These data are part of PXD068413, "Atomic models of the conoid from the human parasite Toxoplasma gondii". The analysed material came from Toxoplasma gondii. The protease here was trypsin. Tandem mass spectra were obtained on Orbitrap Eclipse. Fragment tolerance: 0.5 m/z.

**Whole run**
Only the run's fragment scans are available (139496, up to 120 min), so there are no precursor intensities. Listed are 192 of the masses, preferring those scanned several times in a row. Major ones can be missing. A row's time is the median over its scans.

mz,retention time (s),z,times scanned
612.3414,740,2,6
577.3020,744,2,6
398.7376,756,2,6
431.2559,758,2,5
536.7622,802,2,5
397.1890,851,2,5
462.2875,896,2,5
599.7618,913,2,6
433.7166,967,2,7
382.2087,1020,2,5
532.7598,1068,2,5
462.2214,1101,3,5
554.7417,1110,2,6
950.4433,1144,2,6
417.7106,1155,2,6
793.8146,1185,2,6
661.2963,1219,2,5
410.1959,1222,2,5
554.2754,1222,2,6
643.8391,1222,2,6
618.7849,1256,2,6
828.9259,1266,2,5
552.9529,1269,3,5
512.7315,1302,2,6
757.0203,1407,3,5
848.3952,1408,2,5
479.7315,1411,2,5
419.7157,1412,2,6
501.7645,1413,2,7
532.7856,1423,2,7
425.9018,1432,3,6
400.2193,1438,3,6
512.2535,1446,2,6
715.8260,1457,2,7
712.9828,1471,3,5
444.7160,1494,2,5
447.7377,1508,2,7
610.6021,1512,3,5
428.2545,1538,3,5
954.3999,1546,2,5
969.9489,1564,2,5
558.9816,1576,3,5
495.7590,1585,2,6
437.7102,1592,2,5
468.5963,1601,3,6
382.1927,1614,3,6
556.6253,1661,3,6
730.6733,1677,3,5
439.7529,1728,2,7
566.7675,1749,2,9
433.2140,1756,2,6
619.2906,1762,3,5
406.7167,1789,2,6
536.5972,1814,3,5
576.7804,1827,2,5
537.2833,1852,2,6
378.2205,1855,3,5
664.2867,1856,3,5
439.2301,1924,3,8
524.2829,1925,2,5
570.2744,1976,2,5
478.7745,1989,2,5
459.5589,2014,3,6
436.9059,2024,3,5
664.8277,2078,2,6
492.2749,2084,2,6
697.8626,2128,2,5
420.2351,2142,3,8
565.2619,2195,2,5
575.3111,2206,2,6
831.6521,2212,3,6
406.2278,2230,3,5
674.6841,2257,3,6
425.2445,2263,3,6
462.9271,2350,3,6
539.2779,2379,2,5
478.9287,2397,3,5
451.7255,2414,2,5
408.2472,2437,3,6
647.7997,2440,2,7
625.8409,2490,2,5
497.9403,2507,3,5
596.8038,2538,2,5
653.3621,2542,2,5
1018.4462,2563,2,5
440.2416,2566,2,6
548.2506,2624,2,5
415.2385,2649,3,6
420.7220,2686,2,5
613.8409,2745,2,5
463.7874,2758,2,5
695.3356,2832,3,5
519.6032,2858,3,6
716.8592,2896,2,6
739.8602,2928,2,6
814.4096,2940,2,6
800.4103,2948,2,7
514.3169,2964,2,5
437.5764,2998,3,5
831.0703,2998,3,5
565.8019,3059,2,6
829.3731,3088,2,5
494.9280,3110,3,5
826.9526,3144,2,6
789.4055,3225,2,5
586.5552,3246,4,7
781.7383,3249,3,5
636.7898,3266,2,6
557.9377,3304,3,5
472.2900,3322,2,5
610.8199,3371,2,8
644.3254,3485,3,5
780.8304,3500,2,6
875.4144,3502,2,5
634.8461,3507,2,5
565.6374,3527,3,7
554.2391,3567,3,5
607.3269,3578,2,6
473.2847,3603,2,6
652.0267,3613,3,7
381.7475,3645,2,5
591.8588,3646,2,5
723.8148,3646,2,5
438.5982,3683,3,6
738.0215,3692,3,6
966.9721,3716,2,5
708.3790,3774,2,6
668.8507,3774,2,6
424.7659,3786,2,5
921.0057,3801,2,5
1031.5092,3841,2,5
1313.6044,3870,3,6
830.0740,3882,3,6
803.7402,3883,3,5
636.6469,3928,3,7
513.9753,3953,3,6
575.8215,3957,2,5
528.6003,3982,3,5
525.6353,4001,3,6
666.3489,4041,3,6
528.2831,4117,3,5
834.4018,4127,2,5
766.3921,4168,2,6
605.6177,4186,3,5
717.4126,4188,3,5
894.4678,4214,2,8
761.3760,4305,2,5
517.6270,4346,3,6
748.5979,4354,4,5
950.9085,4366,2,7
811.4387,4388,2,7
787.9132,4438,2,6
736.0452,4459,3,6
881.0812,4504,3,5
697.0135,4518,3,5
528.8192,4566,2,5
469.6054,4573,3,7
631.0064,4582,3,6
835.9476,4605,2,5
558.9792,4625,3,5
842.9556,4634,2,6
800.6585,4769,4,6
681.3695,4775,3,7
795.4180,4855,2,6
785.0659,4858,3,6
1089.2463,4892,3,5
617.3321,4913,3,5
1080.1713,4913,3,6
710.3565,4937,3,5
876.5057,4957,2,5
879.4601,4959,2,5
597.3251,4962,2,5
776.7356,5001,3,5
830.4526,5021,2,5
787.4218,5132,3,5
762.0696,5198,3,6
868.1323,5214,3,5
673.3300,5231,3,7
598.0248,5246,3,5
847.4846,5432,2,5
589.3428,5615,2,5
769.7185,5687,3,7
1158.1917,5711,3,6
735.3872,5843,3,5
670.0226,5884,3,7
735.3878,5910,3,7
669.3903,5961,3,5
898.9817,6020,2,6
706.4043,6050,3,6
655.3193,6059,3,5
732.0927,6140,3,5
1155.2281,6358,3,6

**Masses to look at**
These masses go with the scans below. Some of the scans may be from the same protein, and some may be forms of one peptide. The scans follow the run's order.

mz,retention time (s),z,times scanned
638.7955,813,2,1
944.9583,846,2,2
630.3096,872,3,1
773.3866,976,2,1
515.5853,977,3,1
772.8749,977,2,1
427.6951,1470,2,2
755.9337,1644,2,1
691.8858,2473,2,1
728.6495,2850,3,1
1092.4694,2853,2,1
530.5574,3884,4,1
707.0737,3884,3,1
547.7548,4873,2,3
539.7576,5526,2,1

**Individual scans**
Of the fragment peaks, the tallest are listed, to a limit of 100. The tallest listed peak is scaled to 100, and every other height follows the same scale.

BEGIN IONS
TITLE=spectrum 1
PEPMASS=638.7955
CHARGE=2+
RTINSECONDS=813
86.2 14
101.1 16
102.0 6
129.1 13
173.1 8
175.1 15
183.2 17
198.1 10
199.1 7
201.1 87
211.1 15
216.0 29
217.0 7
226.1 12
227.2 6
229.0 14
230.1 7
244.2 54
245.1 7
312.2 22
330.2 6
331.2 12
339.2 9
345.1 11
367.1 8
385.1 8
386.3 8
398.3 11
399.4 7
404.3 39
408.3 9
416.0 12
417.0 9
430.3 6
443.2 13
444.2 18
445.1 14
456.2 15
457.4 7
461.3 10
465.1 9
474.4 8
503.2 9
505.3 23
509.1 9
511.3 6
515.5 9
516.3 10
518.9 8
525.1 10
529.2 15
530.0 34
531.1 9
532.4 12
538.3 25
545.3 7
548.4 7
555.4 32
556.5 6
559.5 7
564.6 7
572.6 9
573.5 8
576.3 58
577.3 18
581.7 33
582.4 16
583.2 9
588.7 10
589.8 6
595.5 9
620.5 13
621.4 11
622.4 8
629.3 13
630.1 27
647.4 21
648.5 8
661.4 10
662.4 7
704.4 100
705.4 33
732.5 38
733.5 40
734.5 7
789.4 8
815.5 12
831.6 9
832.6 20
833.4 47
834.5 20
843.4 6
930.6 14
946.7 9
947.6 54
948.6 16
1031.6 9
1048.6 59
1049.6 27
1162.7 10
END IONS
Match: EVTNEGAATC[Carbamidomethyl]PK, near certain
From: Kinesin motor domain-containing protein (TGRH88_010760, A0A7J6KAC7)
Peak annotations: a2 at 201.1; b2-H2O at 211.1; y2 at 244.2; b3-H2O at 312.2; b3 at 330.2; y3-H2O at 386.3; y3 at 404.3; b4 at 444.2; y9²⁺ at 474.4; y4 at 505.3; a5 at 545.3; y5 at 576.3; y5 iso1 at 577.3; parent-H2O²⁺ at 630.1; y6 at 647.4; y6 iso1 at 648.5; y7 at 704.4; y7 iso1 at 705.4; y8 at 833.4; y8 iso1 at 834.5; y9 at 947.6; y9 iso1 at 948.6; y10 at 1048.6; y10 iso1 at 1049.6

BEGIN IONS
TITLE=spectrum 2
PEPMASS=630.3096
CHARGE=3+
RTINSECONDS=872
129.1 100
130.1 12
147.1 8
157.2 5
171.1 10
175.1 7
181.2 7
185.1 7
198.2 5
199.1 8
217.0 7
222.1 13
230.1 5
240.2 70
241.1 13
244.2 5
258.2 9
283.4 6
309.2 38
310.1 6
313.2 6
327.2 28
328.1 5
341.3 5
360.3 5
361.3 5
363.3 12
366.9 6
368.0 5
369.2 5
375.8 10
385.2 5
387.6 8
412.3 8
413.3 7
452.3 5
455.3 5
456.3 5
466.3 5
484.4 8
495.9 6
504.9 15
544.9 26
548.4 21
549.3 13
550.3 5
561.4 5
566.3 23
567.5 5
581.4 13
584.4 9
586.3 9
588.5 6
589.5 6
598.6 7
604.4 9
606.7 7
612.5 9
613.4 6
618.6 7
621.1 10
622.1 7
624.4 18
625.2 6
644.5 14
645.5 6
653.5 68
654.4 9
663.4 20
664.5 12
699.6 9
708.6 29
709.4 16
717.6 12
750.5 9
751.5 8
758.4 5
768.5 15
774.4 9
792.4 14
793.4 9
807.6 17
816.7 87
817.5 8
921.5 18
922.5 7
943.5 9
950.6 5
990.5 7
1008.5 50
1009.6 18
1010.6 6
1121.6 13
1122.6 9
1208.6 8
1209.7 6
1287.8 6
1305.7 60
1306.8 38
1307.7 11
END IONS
Match: EKPTQPSLSEEDGKSEK, very likely
From: Kinesin motor domain-containing protein (TGRH88_010760, A0A7J6KAC7)
Peak annotations: y1-H2O at 129.1; a2 at 230.1; b2-H2O at 240.2; b2 at 258.2; a3 at 327.2; b6²⁺ at 341.3; y3 at 363.3; y9²⁺ at 504.9; y15³⁺ at 544.9; y5 at 548.4; y10²⁺ at 561.4; b5-H2O at 566.3; b5 at 584.4; parent-H2O³⁺ at 624.4; y12-H2O²⁺ at 644.5; y12²⁺ at 653.5; y6 at 663.4; y13²⁺ at 717.6; b7-H2O at 750.5; b7 at 768.5; y7-H2O at 774.4; y7 at 792.4; b15²⁺ or y15-H2O²⁺ at 807.6; y15²⁺ at 816.7; y8 at 921.5; y8 iso1 at 922.5; b9-H2O at 950.6; y9-H2O at 990.5; y9 at 1008.5; y9 iso1 at 1009.6; y10 at 1121.6; y10 iso1 at 1122.6; y12 at 1305.7; y12 iso1 at 1306.8

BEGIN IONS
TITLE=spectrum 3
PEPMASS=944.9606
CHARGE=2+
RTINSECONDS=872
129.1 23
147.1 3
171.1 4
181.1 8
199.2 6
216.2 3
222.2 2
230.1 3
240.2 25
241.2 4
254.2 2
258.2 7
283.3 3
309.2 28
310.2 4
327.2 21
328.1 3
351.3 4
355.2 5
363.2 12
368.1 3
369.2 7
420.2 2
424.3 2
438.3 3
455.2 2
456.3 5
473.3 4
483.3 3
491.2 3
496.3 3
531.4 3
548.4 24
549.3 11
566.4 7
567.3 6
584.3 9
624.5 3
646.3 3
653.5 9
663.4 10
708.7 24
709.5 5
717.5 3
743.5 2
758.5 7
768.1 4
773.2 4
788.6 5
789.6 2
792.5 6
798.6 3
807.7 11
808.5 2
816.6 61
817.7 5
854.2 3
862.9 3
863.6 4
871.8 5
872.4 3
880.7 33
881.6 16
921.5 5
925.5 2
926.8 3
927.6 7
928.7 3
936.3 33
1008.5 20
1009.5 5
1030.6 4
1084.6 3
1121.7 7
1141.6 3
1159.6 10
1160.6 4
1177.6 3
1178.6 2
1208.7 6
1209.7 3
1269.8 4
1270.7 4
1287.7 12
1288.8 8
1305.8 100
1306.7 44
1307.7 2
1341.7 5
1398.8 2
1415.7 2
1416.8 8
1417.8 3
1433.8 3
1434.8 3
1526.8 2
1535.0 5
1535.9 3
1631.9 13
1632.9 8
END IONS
Same neutral mass as scan 2, at another charge and at about the same time. Shared peaks include scan 2's y5, y7, y8, y9, y10, y12, y13²⁺ and y15²⁺.
Match: EKPTQPSLSEEDGKSEK, near certain
From: Kinesin motor domain-containing protein (TGRH88_010760, A0A7J6KAC7)
Peak annotations: y1-H2O at 129.1; y1 at 147.1; a2 at 230.1; b2-H2O at 240.2; a3 at 327.2; b3 at 355.2; y3 at 363.2; b4-H2O at 438.3; b4 at 456.3; y4-H2O at 473.3; y4 at 491.2; y5-NH3 at 531.4; y5 at 548.4; y5 iso1 at 549.3; b5-H2O at 566.4; b5 at 584.3; y6-NH3 at 646.3; y12²⁺ or a6 at 653.5; y6 or b6-H2O at 663.4; y13-H2O²⁺ at 708.7; y13²⁺ at 717.5; y7 at 792.5; b15²⁺ or y15-H2O²⁺ at 807.7; y15²⁺ at 816.6; b8-H2O at 863.6; y16²⁺ at 880.7; b8 at 881.6; y8 at 921.5; parent-H2O²⁺ at 936.3; y9 at 1008.5; y9 iso1 at 1009.5; y10 at 1121.7; y12-H2O at 1287.7; y12 at 1305.8; y12 iso1 at 1306.7; b12 at 1341.7; b13 at 1398.8; y13-H2O at 1415.7; y13-NH3 at 1416.8; y13-NH3 iso1 at 1417.8; y13 at 1433.8; y13 iso1 at 1434.8; b14 at 1526.8; y15 at 1631.9; y15 iso1 at 1632.9

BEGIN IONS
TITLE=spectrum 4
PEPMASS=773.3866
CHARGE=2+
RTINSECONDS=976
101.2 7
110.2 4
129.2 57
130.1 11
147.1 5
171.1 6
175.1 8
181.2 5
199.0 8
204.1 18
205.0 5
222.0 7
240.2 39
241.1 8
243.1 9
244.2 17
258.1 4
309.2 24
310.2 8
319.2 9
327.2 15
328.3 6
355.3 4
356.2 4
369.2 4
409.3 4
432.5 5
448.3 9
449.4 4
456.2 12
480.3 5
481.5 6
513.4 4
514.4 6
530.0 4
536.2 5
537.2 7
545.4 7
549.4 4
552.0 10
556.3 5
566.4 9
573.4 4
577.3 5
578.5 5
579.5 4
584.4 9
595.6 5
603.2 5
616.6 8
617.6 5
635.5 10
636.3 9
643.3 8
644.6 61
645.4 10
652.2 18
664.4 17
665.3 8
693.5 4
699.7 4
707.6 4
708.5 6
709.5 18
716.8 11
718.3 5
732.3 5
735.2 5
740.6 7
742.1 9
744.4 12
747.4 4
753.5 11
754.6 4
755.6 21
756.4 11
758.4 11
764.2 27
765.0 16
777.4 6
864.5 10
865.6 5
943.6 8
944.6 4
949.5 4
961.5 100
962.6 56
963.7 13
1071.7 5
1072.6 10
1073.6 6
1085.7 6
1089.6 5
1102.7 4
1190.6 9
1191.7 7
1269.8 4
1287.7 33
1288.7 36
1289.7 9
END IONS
Match: EKPTQPSLSEEDGK via the M+1 peak, very likely
From: Kinesin motor domain-containing protein (TGRH88_010760, A0A7J6KAC7)
Peak annotations: y1-H2O at 129.2; y1 at 147.1; y2 at 204.1; b2-H2O at 240.2; b2 at 258.1; y3 at 319.2; a3 at 327.2; b3 at 355.3; y4 at 448.3; b4 at 456.2; a5 at 556.3; b5-H2O at 566.4; y5 at 577.3; b5 at 584.4; y12-H2O²⁺ at 635.5; y12²⁺ at 644.6; y6 or b6-NH3 at 664.4; parent-H2O²⁺ at 764.2; y7 at 777.4; y8 or b8-NH3 at 864.5; y9-H2O at 943.6; y9 at 961.5; y9 iso1 at 962.6; y10-NH3 at 1072.6; y10-NH3 iso1 at 1073.6; y10 at 1089.6; y11 at 1190.6; y11 iso1 at 1191.7; y12-H2O at 1269.8; y12 at 1287.7

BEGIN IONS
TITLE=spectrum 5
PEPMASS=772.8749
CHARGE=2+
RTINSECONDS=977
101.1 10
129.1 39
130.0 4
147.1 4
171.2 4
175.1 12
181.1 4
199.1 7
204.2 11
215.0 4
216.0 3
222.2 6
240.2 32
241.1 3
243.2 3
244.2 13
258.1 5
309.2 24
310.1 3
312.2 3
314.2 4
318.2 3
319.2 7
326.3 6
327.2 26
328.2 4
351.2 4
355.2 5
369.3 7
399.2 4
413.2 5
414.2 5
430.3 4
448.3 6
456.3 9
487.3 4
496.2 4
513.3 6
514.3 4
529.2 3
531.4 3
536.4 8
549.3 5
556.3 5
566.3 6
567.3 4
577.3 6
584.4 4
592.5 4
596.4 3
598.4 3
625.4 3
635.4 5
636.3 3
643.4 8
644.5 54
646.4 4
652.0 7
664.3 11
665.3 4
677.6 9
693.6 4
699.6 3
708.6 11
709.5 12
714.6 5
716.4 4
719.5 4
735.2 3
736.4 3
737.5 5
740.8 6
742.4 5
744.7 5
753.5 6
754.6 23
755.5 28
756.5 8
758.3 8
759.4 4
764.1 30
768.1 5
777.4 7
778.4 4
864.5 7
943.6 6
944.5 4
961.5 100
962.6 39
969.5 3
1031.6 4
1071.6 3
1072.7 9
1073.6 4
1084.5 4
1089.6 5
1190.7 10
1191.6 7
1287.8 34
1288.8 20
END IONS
Relative to scan 3, this peptide measures about 344.17 Da lighter. Shared peaks include that scan's b3, b4, b5 and y1. Shifted by that mass: scan 3's y5 to 204.2 (y2 here), y7 to 448.3 (y4 here), y8 to 577.3 (y5 here), y9 to 664.3 (y6 here), y10 to 777.4 (y7 here).
Match: EKPTQPSLSEEDGK, near certain
From: Kinesin motor domain-containing protein (TGRH88_010760, A0A7J6KAC7)
Peak annotations: y1-H2O at 129.1; y1 at 147.1; y2 at 204.2; b2-H2O at 240.2; b2 at 258.1; y3 at 319.2; a3 at 327.2; b3 at 355.2; y4-H2O at 430.3; y4 at 448.3; b4 at 456.3; y10-H2O²⁺ at 536.4; a5 at 556.3; y5 at 577.3; b5 at 584.4; y12²⁺ at 644.5; y6-H2O at 646.4; y6 at 664.3; y6 iso1 at 665.3; y13²⁺ at 708.6; parent-H2O²⁺ at 764.1; y7 at 777.4; y7 iso1 at 778.4; y9-H2O at 943.6; y9 at 961.5; y9 iso1 at 962.6; y10-H2O at 1071.6; y10 at 1089.6; y11 at 1190.7; y11 iso1 at 1191.6; y12 at 1287.8; y12 iso1 at 1288.8

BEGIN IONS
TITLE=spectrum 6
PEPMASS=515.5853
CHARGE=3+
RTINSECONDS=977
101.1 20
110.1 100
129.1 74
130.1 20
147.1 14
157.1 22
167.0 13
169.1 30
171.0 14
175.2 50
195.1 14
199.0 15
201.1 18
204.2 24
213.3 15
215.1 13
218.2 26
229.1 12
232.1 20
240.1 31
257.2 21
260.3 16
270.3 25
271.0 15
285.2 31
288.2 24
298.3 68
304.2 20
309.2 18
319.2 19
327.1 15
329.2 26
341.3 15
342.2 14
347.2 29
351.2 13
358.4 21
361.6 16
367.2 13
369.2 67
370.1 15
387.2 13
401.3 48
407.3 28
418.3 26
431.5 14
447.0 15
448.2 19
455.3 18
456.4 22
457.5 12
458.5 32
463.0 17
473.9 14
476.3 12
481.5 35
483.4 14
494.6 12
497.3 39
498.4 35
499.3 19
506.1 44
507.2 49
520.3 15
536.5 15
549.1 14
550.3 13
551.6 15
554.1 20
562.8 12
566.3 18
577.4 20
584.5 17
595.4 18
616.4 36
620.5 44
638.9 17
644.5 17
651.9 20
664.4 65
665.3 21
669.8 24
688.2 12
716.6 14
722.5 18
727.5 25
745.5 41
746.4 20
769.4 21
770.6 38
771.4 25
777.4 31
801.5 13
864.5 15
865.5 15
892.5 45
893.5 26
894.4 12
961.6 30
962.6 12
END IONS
The same neutral mass as scan 5, at another charge and at about the same time. The peaks in common include scan 5's y2, y3, y4, y5, y6, y7, y9 and y12²⁺.
Match: EKPTQPSLSEEDGK, near certain
From: Kinesin motor domain-containing protein (TGRH88_010760, A0A7J6KAC7)
Peak annotations: y1-H2O at 129.1; y1 at 147.1; y2 at 204.2; y3 at 319.2; b6²⁺ at 341.3; y4 at 448.2; b4 at 456.4; y9²⁺ at 481.5; y5 at 577.4; b5 at 584.5; y12²⁺ at 644.5; y6 at 664.4; y6 iso1 at 665.3; y7 at 777.4; y8 at 864.5; y9 at 961.6; y9 iso1 at 962.6

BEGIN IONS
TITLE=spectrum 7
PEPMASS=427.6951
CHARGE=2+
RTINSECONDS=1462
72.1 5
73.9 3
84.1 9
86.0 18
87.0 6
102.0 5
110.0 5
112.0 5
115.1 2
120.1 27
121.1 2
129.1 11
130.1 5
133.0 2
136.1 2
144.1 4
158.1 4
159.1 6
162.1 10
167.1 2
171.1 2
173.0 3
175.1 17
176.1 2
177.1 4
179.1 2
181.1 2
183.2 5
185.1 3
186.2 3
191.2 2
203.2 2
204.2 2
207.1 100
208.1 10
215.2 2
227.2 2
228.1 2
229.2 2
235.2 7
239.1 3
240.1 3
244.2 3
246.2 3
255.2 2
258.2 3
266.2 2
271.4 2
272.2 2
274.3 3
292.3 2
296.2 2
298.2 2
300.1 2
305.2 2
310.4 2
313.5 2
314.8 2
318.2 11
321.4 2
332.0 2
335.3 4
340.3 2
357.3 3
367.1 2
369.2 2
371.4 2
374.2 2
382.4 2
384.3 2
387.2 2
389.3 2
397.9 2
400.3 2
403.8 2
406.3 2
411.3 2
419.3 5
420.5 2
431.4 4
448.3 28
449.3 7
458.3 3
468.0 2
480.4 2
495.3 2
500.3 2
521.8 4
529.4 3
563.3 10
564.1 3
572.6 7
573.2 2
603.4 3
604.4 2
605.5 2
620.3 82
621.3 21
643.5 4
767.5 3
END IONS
Match: SFGDIC[Carbamidomethyl]R, very likely
From: Kinesin motor domain-containing protein (TGRH88_010760, A0A7J6KAC7)
Peak annotations: Imm-L/I at 86.0; Imm-F at 120.1; y1 at 175.1; a2 at 207.1; b2 at 235.2; y2-NH3 at 318.2; y3 at 448.3; y3 iso1 at 449.3; y4 at 563.3; y4 iso1 at 564.1; y5 at 620.3; y5 iso1 at 621.3; y6 at 767.5

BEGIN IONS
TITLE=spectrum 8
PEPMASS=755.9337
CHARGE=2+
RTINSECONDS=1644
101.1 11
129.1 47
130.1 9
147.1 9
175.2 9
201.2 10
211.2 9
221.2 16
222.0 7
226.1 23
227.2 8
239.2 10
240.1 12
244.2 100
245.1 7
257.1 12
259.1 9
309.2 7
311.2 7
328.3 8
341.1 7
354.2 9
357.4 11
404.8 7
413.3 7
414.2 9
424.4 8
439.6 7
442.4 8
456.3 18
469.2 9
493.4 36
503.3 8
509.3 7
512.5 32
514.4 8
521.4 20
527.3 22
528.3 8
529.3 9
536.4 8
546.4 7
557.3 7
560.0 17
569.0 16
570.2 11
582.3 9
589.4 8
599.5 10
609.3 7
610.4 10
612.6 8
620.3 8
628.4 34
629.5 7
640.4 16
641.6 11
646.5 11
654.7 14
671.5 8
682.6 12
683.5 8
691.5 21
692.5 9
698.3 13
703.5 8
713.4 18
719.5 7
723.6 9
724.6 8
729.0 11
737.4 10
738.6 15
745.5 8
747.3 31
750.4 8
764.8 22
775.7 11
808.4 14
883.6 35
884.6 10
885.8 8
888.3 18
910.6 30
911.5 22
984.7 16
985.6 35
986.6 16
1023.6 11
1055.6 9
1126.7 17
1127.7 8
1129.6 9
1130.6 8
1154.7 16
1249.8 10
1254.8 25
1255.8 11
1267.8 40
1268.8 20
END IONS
Match: KQGAAATPTQSLLPK, near certain
From: Kinesin motor domain-containing protein (TGRH88_010760, A0A7J6KAC7)
Peak annotations: a1 at 101.1; y1-H2O at 129.1; y1 at 147.1; y2-H2O at 226.1; b2-H2O at 239.2; b2-NH3 at 240.1; y2 at 244.2; b2 at 257.1; y3 at 357.4; y8²⁺ at 442.4; b5 at 456.3; b6-H2O at 509.3; b6 at 527.3; b6 iso1 at 528.3; y5 at 557.3; y12²⁺ at 599.5; b7-H2O at 610.4; b7 at 628.4; b7 iso1 at 629.5; parent-H2O²⁺ at 747.3; y8 at 883.6; y8 iso1 at 884.6; y9 at 984.7; b11-H2O at 1023.6; y10 at 1055.6; y11 at 1126.7; y11 iso1 at 1127.7; b12 at 1154.7; b13-H2O at 1249.8; y13 at 1254.8; y13 iso1 at 1255.8; b13 at 1267.8; b13 iso1 at 1268.8

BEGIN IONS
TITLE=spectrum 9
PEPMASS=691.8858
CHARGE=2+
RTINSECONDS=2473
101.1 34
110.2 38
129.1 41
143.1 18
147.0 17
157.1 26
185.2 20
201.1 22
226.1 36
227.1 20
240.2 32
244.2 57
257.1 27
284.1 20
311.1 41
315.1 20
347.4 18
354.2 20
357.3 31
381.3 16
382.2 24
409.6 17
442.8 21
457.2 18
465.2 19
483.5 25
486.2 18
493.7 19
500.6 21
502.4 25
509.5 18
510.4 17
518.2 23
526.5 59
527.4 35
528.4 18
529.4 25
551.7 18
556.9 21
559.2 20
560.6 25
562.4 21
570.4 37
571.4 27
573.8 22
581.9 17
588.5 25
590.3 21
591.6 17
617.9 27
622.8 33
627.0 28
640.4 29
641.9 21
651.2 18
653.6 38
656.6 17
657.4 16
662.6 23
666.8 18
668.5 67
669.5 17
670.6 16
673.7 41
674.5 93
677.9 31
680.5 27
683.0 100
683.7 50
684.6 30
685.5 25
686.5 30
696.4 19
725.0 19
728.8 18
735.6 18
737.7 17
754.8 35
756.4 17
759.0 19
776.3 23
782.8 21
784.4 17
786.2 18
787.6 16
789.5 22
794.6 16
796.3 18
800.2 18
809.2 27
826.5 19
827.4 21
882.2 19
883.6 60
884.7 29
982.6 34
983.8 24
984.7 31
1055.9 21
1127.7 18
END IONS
Against scan 8, this peptide measures about 128.10 Da lighter. Shared peaks include scan 8's y1, y2, y3, y8 and y9.
Match: QGAAATPTQSLLPK, near certain
From: Kinesin motor domain-containing protein (TGRH88_010760, A0A7J6KAC7)
Peak annotations: a1 at 101.1; y1-H2O at 129.1; y1 at 147.0; y2-H2O at 226.1; b3-NH3 at 240.2; y2 at 244.2; b3 at 257.1; b4-NH3 at 311.1; y3 at 357.3; b5-H2O at 381.3; b5-NH3 at 382.2; parent-H2O²⁺ at 683.0; b9 at 826.5; y8 at 883.6; y8 iso1 at 884.7; y9 at 984.7

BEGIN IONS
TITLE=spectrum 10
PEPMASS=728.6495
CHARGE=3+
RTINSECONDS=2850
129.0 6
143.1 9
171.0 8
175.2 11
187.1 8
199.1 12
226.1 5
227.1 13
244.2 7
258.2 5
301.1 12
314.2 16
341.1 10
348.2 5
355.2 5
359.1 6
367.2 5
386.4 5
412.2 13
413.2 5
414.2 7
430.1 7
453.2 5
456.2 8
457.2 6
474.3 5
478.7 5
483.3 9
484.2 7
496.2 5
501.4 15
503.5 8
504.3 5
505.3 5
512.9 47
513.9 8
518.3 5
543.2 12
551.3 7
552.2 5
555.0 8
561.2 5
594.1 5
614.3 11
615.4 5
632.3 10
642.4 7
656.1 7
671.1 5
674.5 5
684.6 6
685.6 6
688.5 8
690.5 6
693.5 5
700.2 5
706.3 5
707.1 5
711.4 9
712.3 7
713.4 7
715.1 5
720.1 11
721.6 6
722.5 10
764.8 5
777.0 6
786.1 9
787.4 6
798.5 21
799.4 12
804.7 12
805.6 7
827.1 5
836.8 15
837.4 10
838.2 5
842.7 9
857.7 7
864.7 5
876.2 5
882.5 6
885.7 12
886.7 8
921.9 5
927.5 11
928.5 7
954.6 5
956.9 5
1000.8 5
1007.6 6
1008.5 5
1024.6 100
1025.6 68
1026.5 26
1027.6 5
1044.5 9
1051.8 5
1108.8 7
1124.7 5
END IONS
Match: ADATAAPESC[Carbamidomethyl]SVPESC[Carbamidomethyl]ASFAR, near certain
From: Kinesin motor domain-containing protein (TGRH88_010760, A0A7J6KAC7)
Peak annotations: y1 at 175.2; b2 at 187.1; b3 at 258.2; b5-H2O at 412.2; b6-H2O at 483.3; b6 at 501.4; y9²⁺ at 512.9; y5 at 551.3; y6 at 711.4; y7 at 798.5; y7 iso1 at 799.4; y15²⁺ at 842.7; y8 at 927.5; y8 iso1 at 928.5; y9 at 1024.6; y9 iso1 at 1025.6

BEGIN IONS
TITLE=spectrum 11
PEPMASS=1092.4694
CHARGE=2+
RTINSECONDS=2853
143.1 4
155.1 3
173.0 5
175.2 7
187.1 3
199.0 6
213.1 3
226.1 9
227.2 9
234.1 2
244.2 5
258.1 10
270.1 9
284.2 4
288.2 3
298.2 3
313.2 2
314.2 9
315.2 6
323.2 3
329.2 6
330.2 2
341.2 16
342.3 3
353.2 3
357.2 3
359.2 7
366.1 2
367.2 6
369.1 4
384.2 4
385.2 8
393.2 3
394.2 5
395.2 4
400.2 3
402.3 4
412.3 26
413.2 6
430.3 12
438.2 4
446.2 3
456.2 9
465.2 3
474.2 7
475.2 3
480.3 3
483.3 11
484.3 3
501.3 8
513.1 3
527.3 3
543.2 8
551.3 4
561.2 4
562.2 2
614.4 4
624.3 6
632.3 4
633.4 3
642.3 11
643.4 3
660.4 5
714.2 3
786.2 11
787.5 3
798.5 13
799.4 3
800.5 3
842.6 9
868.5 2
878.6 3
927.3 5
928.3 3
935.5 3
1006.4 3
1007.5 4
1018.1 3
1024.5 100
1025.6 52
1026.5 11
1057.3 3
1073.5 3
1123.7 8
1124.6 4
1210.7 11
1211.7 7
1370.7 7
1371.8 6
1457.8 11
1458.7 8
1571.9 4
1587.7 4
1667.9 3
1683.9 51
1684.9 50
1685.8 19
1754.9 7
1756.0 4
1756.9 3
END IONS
The same neutral mass as scan 10, in a different charge state and at about the same time. Recurring here: that scan's b2, b3, b6, y1, y5, y7, y9 and y15²⁺.
Match: ADATAAPESC[Carbamidomethyl]SVPESC[Carbamidomethyl]ASFAR, near certain
From: Kinesin motor domain-containing protein (TGRH88_010760, A0A7J6KAC7)
Peak annotations: y1 at 175.2; b2 at 187.1; b3 at 258.1; b4-H2O at 341.2; b4 at 359.2; y3 at 393.2; a5 at 402.3; b5-H2O at 412.3; b5-H2O iso1 at 413.2; b5 at 430.3; y4 at 480.3; b6-H2O at 483.3; b6 at 501.3; y5 at 551.3; y7 at 798.5; y7 iso1 at 799.4; y15²⁺ at 842.6; y9-NH3 at 1007.5; y9 at 1024.5; y9 iso1 at 1025.6; y10 at 1123.7; y10 iso1 at 1124.6; y11 at 1210.7; y11 iso1 at 1211.7; y12 at 1370.7; y12 iso1 at 1371.8; y13 at 1457.8; y13 iso1 at 1458.7; y15 at 1683.9; y15 iso1 at 1684.9; y16 at 1754.9; y16 iso1 at 1756.0

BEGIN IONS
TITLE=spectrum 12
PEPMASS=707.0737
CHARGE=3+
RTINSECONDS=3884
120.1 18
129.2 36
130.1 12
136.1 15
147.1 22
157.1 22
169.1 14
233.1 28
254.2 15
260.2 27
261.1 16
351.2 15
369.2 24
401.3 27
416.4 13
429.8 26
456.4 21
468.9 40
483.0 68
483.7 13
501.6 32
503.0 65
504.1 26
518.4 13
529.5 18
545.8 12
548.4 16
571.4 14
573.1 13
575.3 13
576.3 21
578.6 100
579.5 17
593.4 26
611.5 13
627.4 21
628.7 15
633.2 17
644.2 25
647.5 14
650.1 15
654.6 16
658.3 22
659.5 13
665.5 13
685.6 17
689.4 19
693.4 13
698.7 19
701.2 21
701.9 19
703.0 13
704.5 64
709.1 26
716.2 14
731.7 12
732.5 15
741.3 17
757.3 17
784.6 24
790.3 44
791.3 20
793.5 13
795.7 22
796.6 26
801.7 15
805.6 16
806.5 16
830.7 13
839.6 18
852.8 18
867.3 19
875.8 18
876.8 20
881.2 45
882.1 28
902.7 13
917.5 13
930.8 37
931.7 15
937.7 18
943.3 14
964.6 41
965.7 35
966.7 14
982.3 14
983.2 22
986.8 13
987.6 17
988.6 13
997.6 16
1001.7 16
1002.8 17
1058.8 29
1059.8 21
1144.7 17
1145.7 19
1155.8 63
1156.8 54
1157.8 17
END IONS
Match: RPPPGAKPYPGPVFEIGVLK, near certain
From: Kinesin motor domain-containing protein (TGRH88_010760, A0A7J6KAC7)
Peak annotations: Imm-F at 120.1; a1 or y1-H2O at 129.2; Imm-Y at 136.1; y1 at 147.1; b2 at 254.2; y2 at 260.2; b8²⁺ at 401.3; y4 at 416.4; b9²⁺ at 483.0; y9²⁺ at 501.6; y5 at 529.5; a6 at 548.4; y11²⁺ at 578.6; b7 at 704.5; b14²⁺ at 731.7; b8-NH3 at 784.6; y7 at 805.6; b16²⁺ at 852.8; b17²⁺ at 881.2; b18²⁺ at 930.8; b9 at 964.6; y19²⁺ at 982.3; y9 at 1001.7; y10 at 1058.8; y10 iso1 at 1059.8; y11 at 1155.8; y11 iso1 at 1156.8

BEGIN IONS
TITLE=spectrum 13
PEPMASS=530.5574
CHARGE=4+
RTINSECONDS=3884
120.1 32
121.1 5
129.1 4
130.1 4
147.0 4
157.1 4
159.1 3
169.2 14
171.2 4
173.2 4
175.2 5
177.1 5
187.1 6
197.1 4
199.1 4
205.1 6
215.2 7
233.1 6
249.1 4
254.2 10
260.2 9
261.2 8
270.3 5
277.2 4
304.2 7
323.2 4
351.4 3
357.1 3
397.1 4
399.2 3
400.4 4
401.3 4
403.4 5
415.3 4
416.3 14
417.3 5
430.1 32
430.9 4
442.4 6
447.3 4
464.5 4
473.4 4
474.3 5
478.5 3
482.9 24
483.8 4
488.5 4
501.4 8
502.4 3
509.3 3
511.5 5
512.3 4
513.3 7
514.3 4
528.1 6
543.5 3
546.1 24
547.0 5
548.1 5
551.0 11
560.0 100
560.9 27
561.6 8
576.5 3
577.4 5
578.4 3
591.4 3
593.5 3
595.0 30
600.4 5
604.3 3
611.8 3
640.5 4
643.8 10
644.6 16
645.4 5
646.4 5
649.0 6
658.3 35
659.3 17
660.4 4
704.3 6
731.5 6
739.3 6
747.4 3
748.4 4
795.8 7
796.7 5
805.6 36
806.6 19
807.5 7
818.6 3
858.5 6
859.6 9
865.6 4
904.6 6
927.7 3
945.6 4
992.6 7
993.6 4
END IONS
Same neutral mass as scan 12, at another charge and at about the same time. Recurring here: scan 12's b2, b9²⁺, y1, y2, y4, y7 and y9²⁺.
Match: RPPPGAKPYPGPVFEIGVLK, near certain
From: Kinesin motor domain-containing protein (TGRH88_010760, A0A7J6KAC7)
Peak annotations: Imm-F at 120.1; y1 at 147.0; b2 at 254.2; y2 at 260.2; a3 at 323.2; y4 at 416.3; y4 iso1 at 417.3; b9²⁺ at 482.9; y9²⁺ at 501.4; b11-H2O²⁺ at 551.0; b11²⁺ at 560.0; y6-H2O at 640.5; b13²⁺ or y6 at 658.3; y7 at 805.6; y7 iso1 at 806.6; y8 at 904.6

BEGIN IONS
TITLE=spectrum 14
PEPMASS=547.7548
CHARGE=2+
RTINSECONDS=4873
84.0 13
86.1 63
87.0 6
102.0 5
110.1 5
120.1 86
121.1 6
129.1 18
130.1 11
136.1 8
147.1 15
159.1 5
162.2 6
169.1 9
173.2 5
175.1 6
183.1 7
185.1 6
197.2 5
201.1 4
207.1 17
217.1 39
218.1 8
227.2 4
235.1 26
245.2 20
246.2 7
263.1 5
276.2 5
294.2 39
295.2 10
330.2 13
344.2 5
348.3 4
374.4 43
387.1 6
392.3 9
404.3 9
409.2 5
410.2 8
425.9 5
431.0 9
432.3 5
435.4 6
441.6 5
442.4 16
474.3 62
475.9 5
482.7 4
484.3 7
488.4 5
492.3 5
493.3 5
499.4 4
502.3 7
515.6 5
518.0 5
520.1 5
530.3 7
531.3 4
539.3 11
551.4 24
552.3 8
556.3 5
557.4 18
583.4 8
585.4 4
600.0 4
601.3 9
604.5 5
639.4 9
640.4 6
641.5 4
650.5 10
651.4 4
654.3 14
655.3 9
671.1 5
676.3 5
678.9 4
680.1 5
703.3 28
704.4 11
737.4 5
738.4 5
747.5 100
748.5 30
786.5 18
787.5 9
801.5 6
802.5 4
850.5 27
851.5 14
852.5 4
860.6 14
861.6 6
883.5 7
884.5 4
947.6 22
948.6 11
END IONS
Match: FPFFM[Oxidation]DFK, near certain
From: Kinesin motor domain-containing protein (TGRH88_010760, A0A7J6KAC7)
Peak annotations: y1-H2O at 129.1; y1 at 147.1; a2 at 217.1; b2-H2O at 227.2; b2 at 245.2; y2-H2O at 276.2; y2 at 294.2; b3 at 392.3; y3 at 409.2; y7²⁺ at 474.3; y4 at 556.3; y5 at 703.3; y5 iso1 at 704.4; b6 at 801.5; b6 iso1 at 802.5; y6 at 850.5; y6 iso1 at 851.5

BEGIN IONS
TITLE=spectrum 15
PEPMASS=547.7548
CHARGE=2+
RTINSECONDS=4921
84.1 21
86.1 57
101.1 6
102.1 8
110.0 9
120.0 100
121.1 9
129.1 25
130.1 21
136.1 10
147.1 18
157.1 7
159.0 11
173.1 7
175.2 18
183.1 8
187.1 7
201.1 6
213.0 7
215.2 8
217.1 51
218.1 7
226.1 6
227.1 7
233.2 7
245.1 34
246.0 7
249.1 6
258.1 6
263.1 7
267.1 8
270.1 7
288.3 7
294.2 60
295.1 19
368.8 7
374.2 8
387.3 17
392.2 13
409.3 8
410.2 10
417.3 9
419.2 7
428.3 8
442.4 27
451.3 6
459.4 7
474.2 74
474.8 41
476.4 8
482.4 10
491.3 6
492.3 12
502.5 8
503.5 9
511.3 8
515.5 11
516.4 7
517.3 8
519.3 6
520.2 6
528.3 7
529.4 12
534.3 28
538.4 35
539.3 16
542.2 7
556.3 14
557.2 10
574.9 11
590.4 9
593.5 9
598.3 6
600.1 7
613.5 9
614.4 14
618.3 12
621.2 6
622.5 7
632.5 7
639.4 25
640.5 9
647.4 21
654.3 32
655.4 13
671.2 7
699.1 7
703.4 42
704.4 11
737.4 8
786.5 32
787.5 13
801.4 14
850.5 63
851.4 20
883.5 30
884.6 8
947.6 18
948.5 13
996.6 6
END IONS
The same precursor as scan 14. Shared peaks include scan 14's b6, y1, y2, y3, y4, y5, y6 and y7²⁺.
Match: FPFFM[Oxidation]DFK, near certain
From: Kinesin motor domain-containing protein (TGRH88_010760, A0A7J6KAC7)
Peak annotations: y1-H2O at 129.1; y1 at 147.1; a2 at 217.1; b2-H2O at 227.1; b2 at 245.1; y2 at 294.2; b3-H2O at 374.2; b3 at 392.2; y3 at 409.3; y7²⁺ at 474.2; parent-H2O²⁺ at 538.4; y4 at 556.3; y5 at 703.4; y5 iso1 at 704.4; b6 at 801.4; y6 at 850.5; y6 iso1 at 851.4; y7 at 947.6; y7 iso1 at 948.5

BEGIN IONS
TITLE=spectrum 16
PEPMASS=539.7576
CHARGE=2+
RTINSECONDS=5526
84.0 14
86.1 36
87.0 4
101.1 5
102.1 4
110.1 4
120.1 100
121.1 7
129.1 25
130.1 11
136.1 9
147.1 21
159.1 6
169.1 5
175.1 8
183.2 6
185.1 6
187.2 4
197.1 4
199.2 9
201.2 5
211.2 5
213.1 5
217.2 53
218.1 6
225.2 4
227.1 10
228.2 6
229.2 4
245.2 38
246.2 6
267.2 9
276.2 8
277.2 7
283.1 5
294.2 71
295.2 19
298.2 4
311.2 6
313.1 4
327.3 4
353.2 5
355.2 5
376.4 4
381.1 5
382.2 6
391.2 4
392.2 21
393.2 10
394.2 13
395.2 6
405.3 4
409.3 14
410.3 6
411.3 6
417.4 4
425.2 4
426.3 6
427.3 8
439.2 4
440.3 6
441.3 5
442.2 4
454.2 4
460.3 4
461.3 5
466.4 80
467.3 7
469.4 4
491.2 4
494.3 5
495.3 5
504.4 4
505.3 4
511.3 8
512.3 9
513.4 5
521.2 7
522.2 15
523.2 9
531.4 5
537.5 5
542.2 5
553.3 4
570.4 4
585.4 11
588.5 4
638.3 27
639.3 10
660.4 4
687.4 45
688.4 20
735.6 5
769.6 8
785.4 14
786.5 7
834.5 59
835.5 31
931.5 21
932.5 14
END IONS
Relative to scan 14, this peptide measures about 15.99 Da lighter. Recurring here: that scan's b2, b3, y1, y2 and y3. Shifted by that mass, divided by the ion's charge: scan 14's b6 to 785.4, y5 to 687.4, y6 to 834.5, y7²⁺ to 466.4.
Match: FPFFMDFK, near certain
From: Kinesin motor domain-containing protein (TGRH88_010760, A0A7J6KAC7)
Peak annotations: y1-H2O at 129.1; y1 at 147.1; a2 at 217.2; b2-H2O at 227.1; b2 at 245.2; y2-H2O at 276.2; y2 at 294.2; b3 at 392.2; y3 at 409.3; y7²⁺ at 466.4; b4-H2O at 521.2; y5 at 687.4; y5 iso1 at 688.4; b6 at 785.4; b6 iso1 at 786.5; y6 at 834.5; y6 iso1 at 835.5; y7 at 931.5

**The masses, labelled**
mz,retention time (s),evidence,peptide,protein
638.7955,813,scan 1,EVTNEGAATC[Carbamidomethyl]PK,Kinesin motor domain-containing protein (A0A7J6KAC7)
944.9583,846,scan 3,EKPTQPSLSEEDGKSEK,Kinesin motor domain-containing protein (A0A7J6KAC7)
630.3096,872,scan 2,EKPTQPSLSEEDGKSEK,Kinesin motor domain-containing protein (A0A7J6KAC7)
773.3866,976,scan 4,EKPTQPSLSEEDGK via the M+1 peak,Kinesin motor domain-containing protein (A0A7J6KAC7)
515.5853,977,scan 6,EKPTQPSLSEEDGK,Kinesin motor domain-containing protein (A0A7J6KAC7)
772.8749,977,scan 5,EKPTQPSLSEEDGK,Kinesin motor domain-containing protein (A0A7J6KAC7)
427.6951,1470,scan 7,SFGDIC[Carbamidomethyl]R,Kinesin motor domain-containing protein (A0A7J6KAC7)
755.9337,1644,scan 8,KQGAAATPTQSLLPK,Kinesin motor domain-containing protein (A0A7J6KAC7)
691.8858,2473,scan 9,QGAAATPTQSLLPK,Kinesin motor domain-containing protein (A0A7J6KAC7)
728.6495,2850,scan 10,ADATAAPESC[Carbamidomethyl]SVPESC[Carbamidomethyl]ASFAR,Kinesin motor domain-containing protein (A0A7J6KAC7)
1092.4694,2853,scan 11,ADATAAPESC[Carbamidomethyl]SVPESC[Carbamidomethyl]ASFAR,Kinesin motor domain-containing protein (A0A7J6KAC7)
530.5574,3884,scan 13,RPPPGAKPYPGPVFEIGVLK,Kinesin motor domain-containing protein (A0A7J6KAC7)
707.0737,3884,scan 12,RPPPGAKPYPGPVFEIGVLK,Kinesin motor domain-containing protein (A0A7J6KAC7)
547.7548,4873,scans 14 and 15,FPFFM[Oxidation]DFK,Kinesin motor domain-containing protein (A0A7J6KAC7)
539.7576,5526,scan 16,FPFFMDFK,Kinesin motor domain-containing protein (A0A7J6KAC7)

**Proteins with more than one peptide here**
- Scans 1, 2, 3, 4, 5, 6, 7, 8, 9, 10, 11, 12, 13, 14, 15 and 16: 9 peptides of Kinesin motor domain-containing protein (TGRH88_010760, A0A7J6KAC7). These scans cover residues 2183-2199, 2210-2221, 2327-2354 and 2365-2407 of its 2410 residues.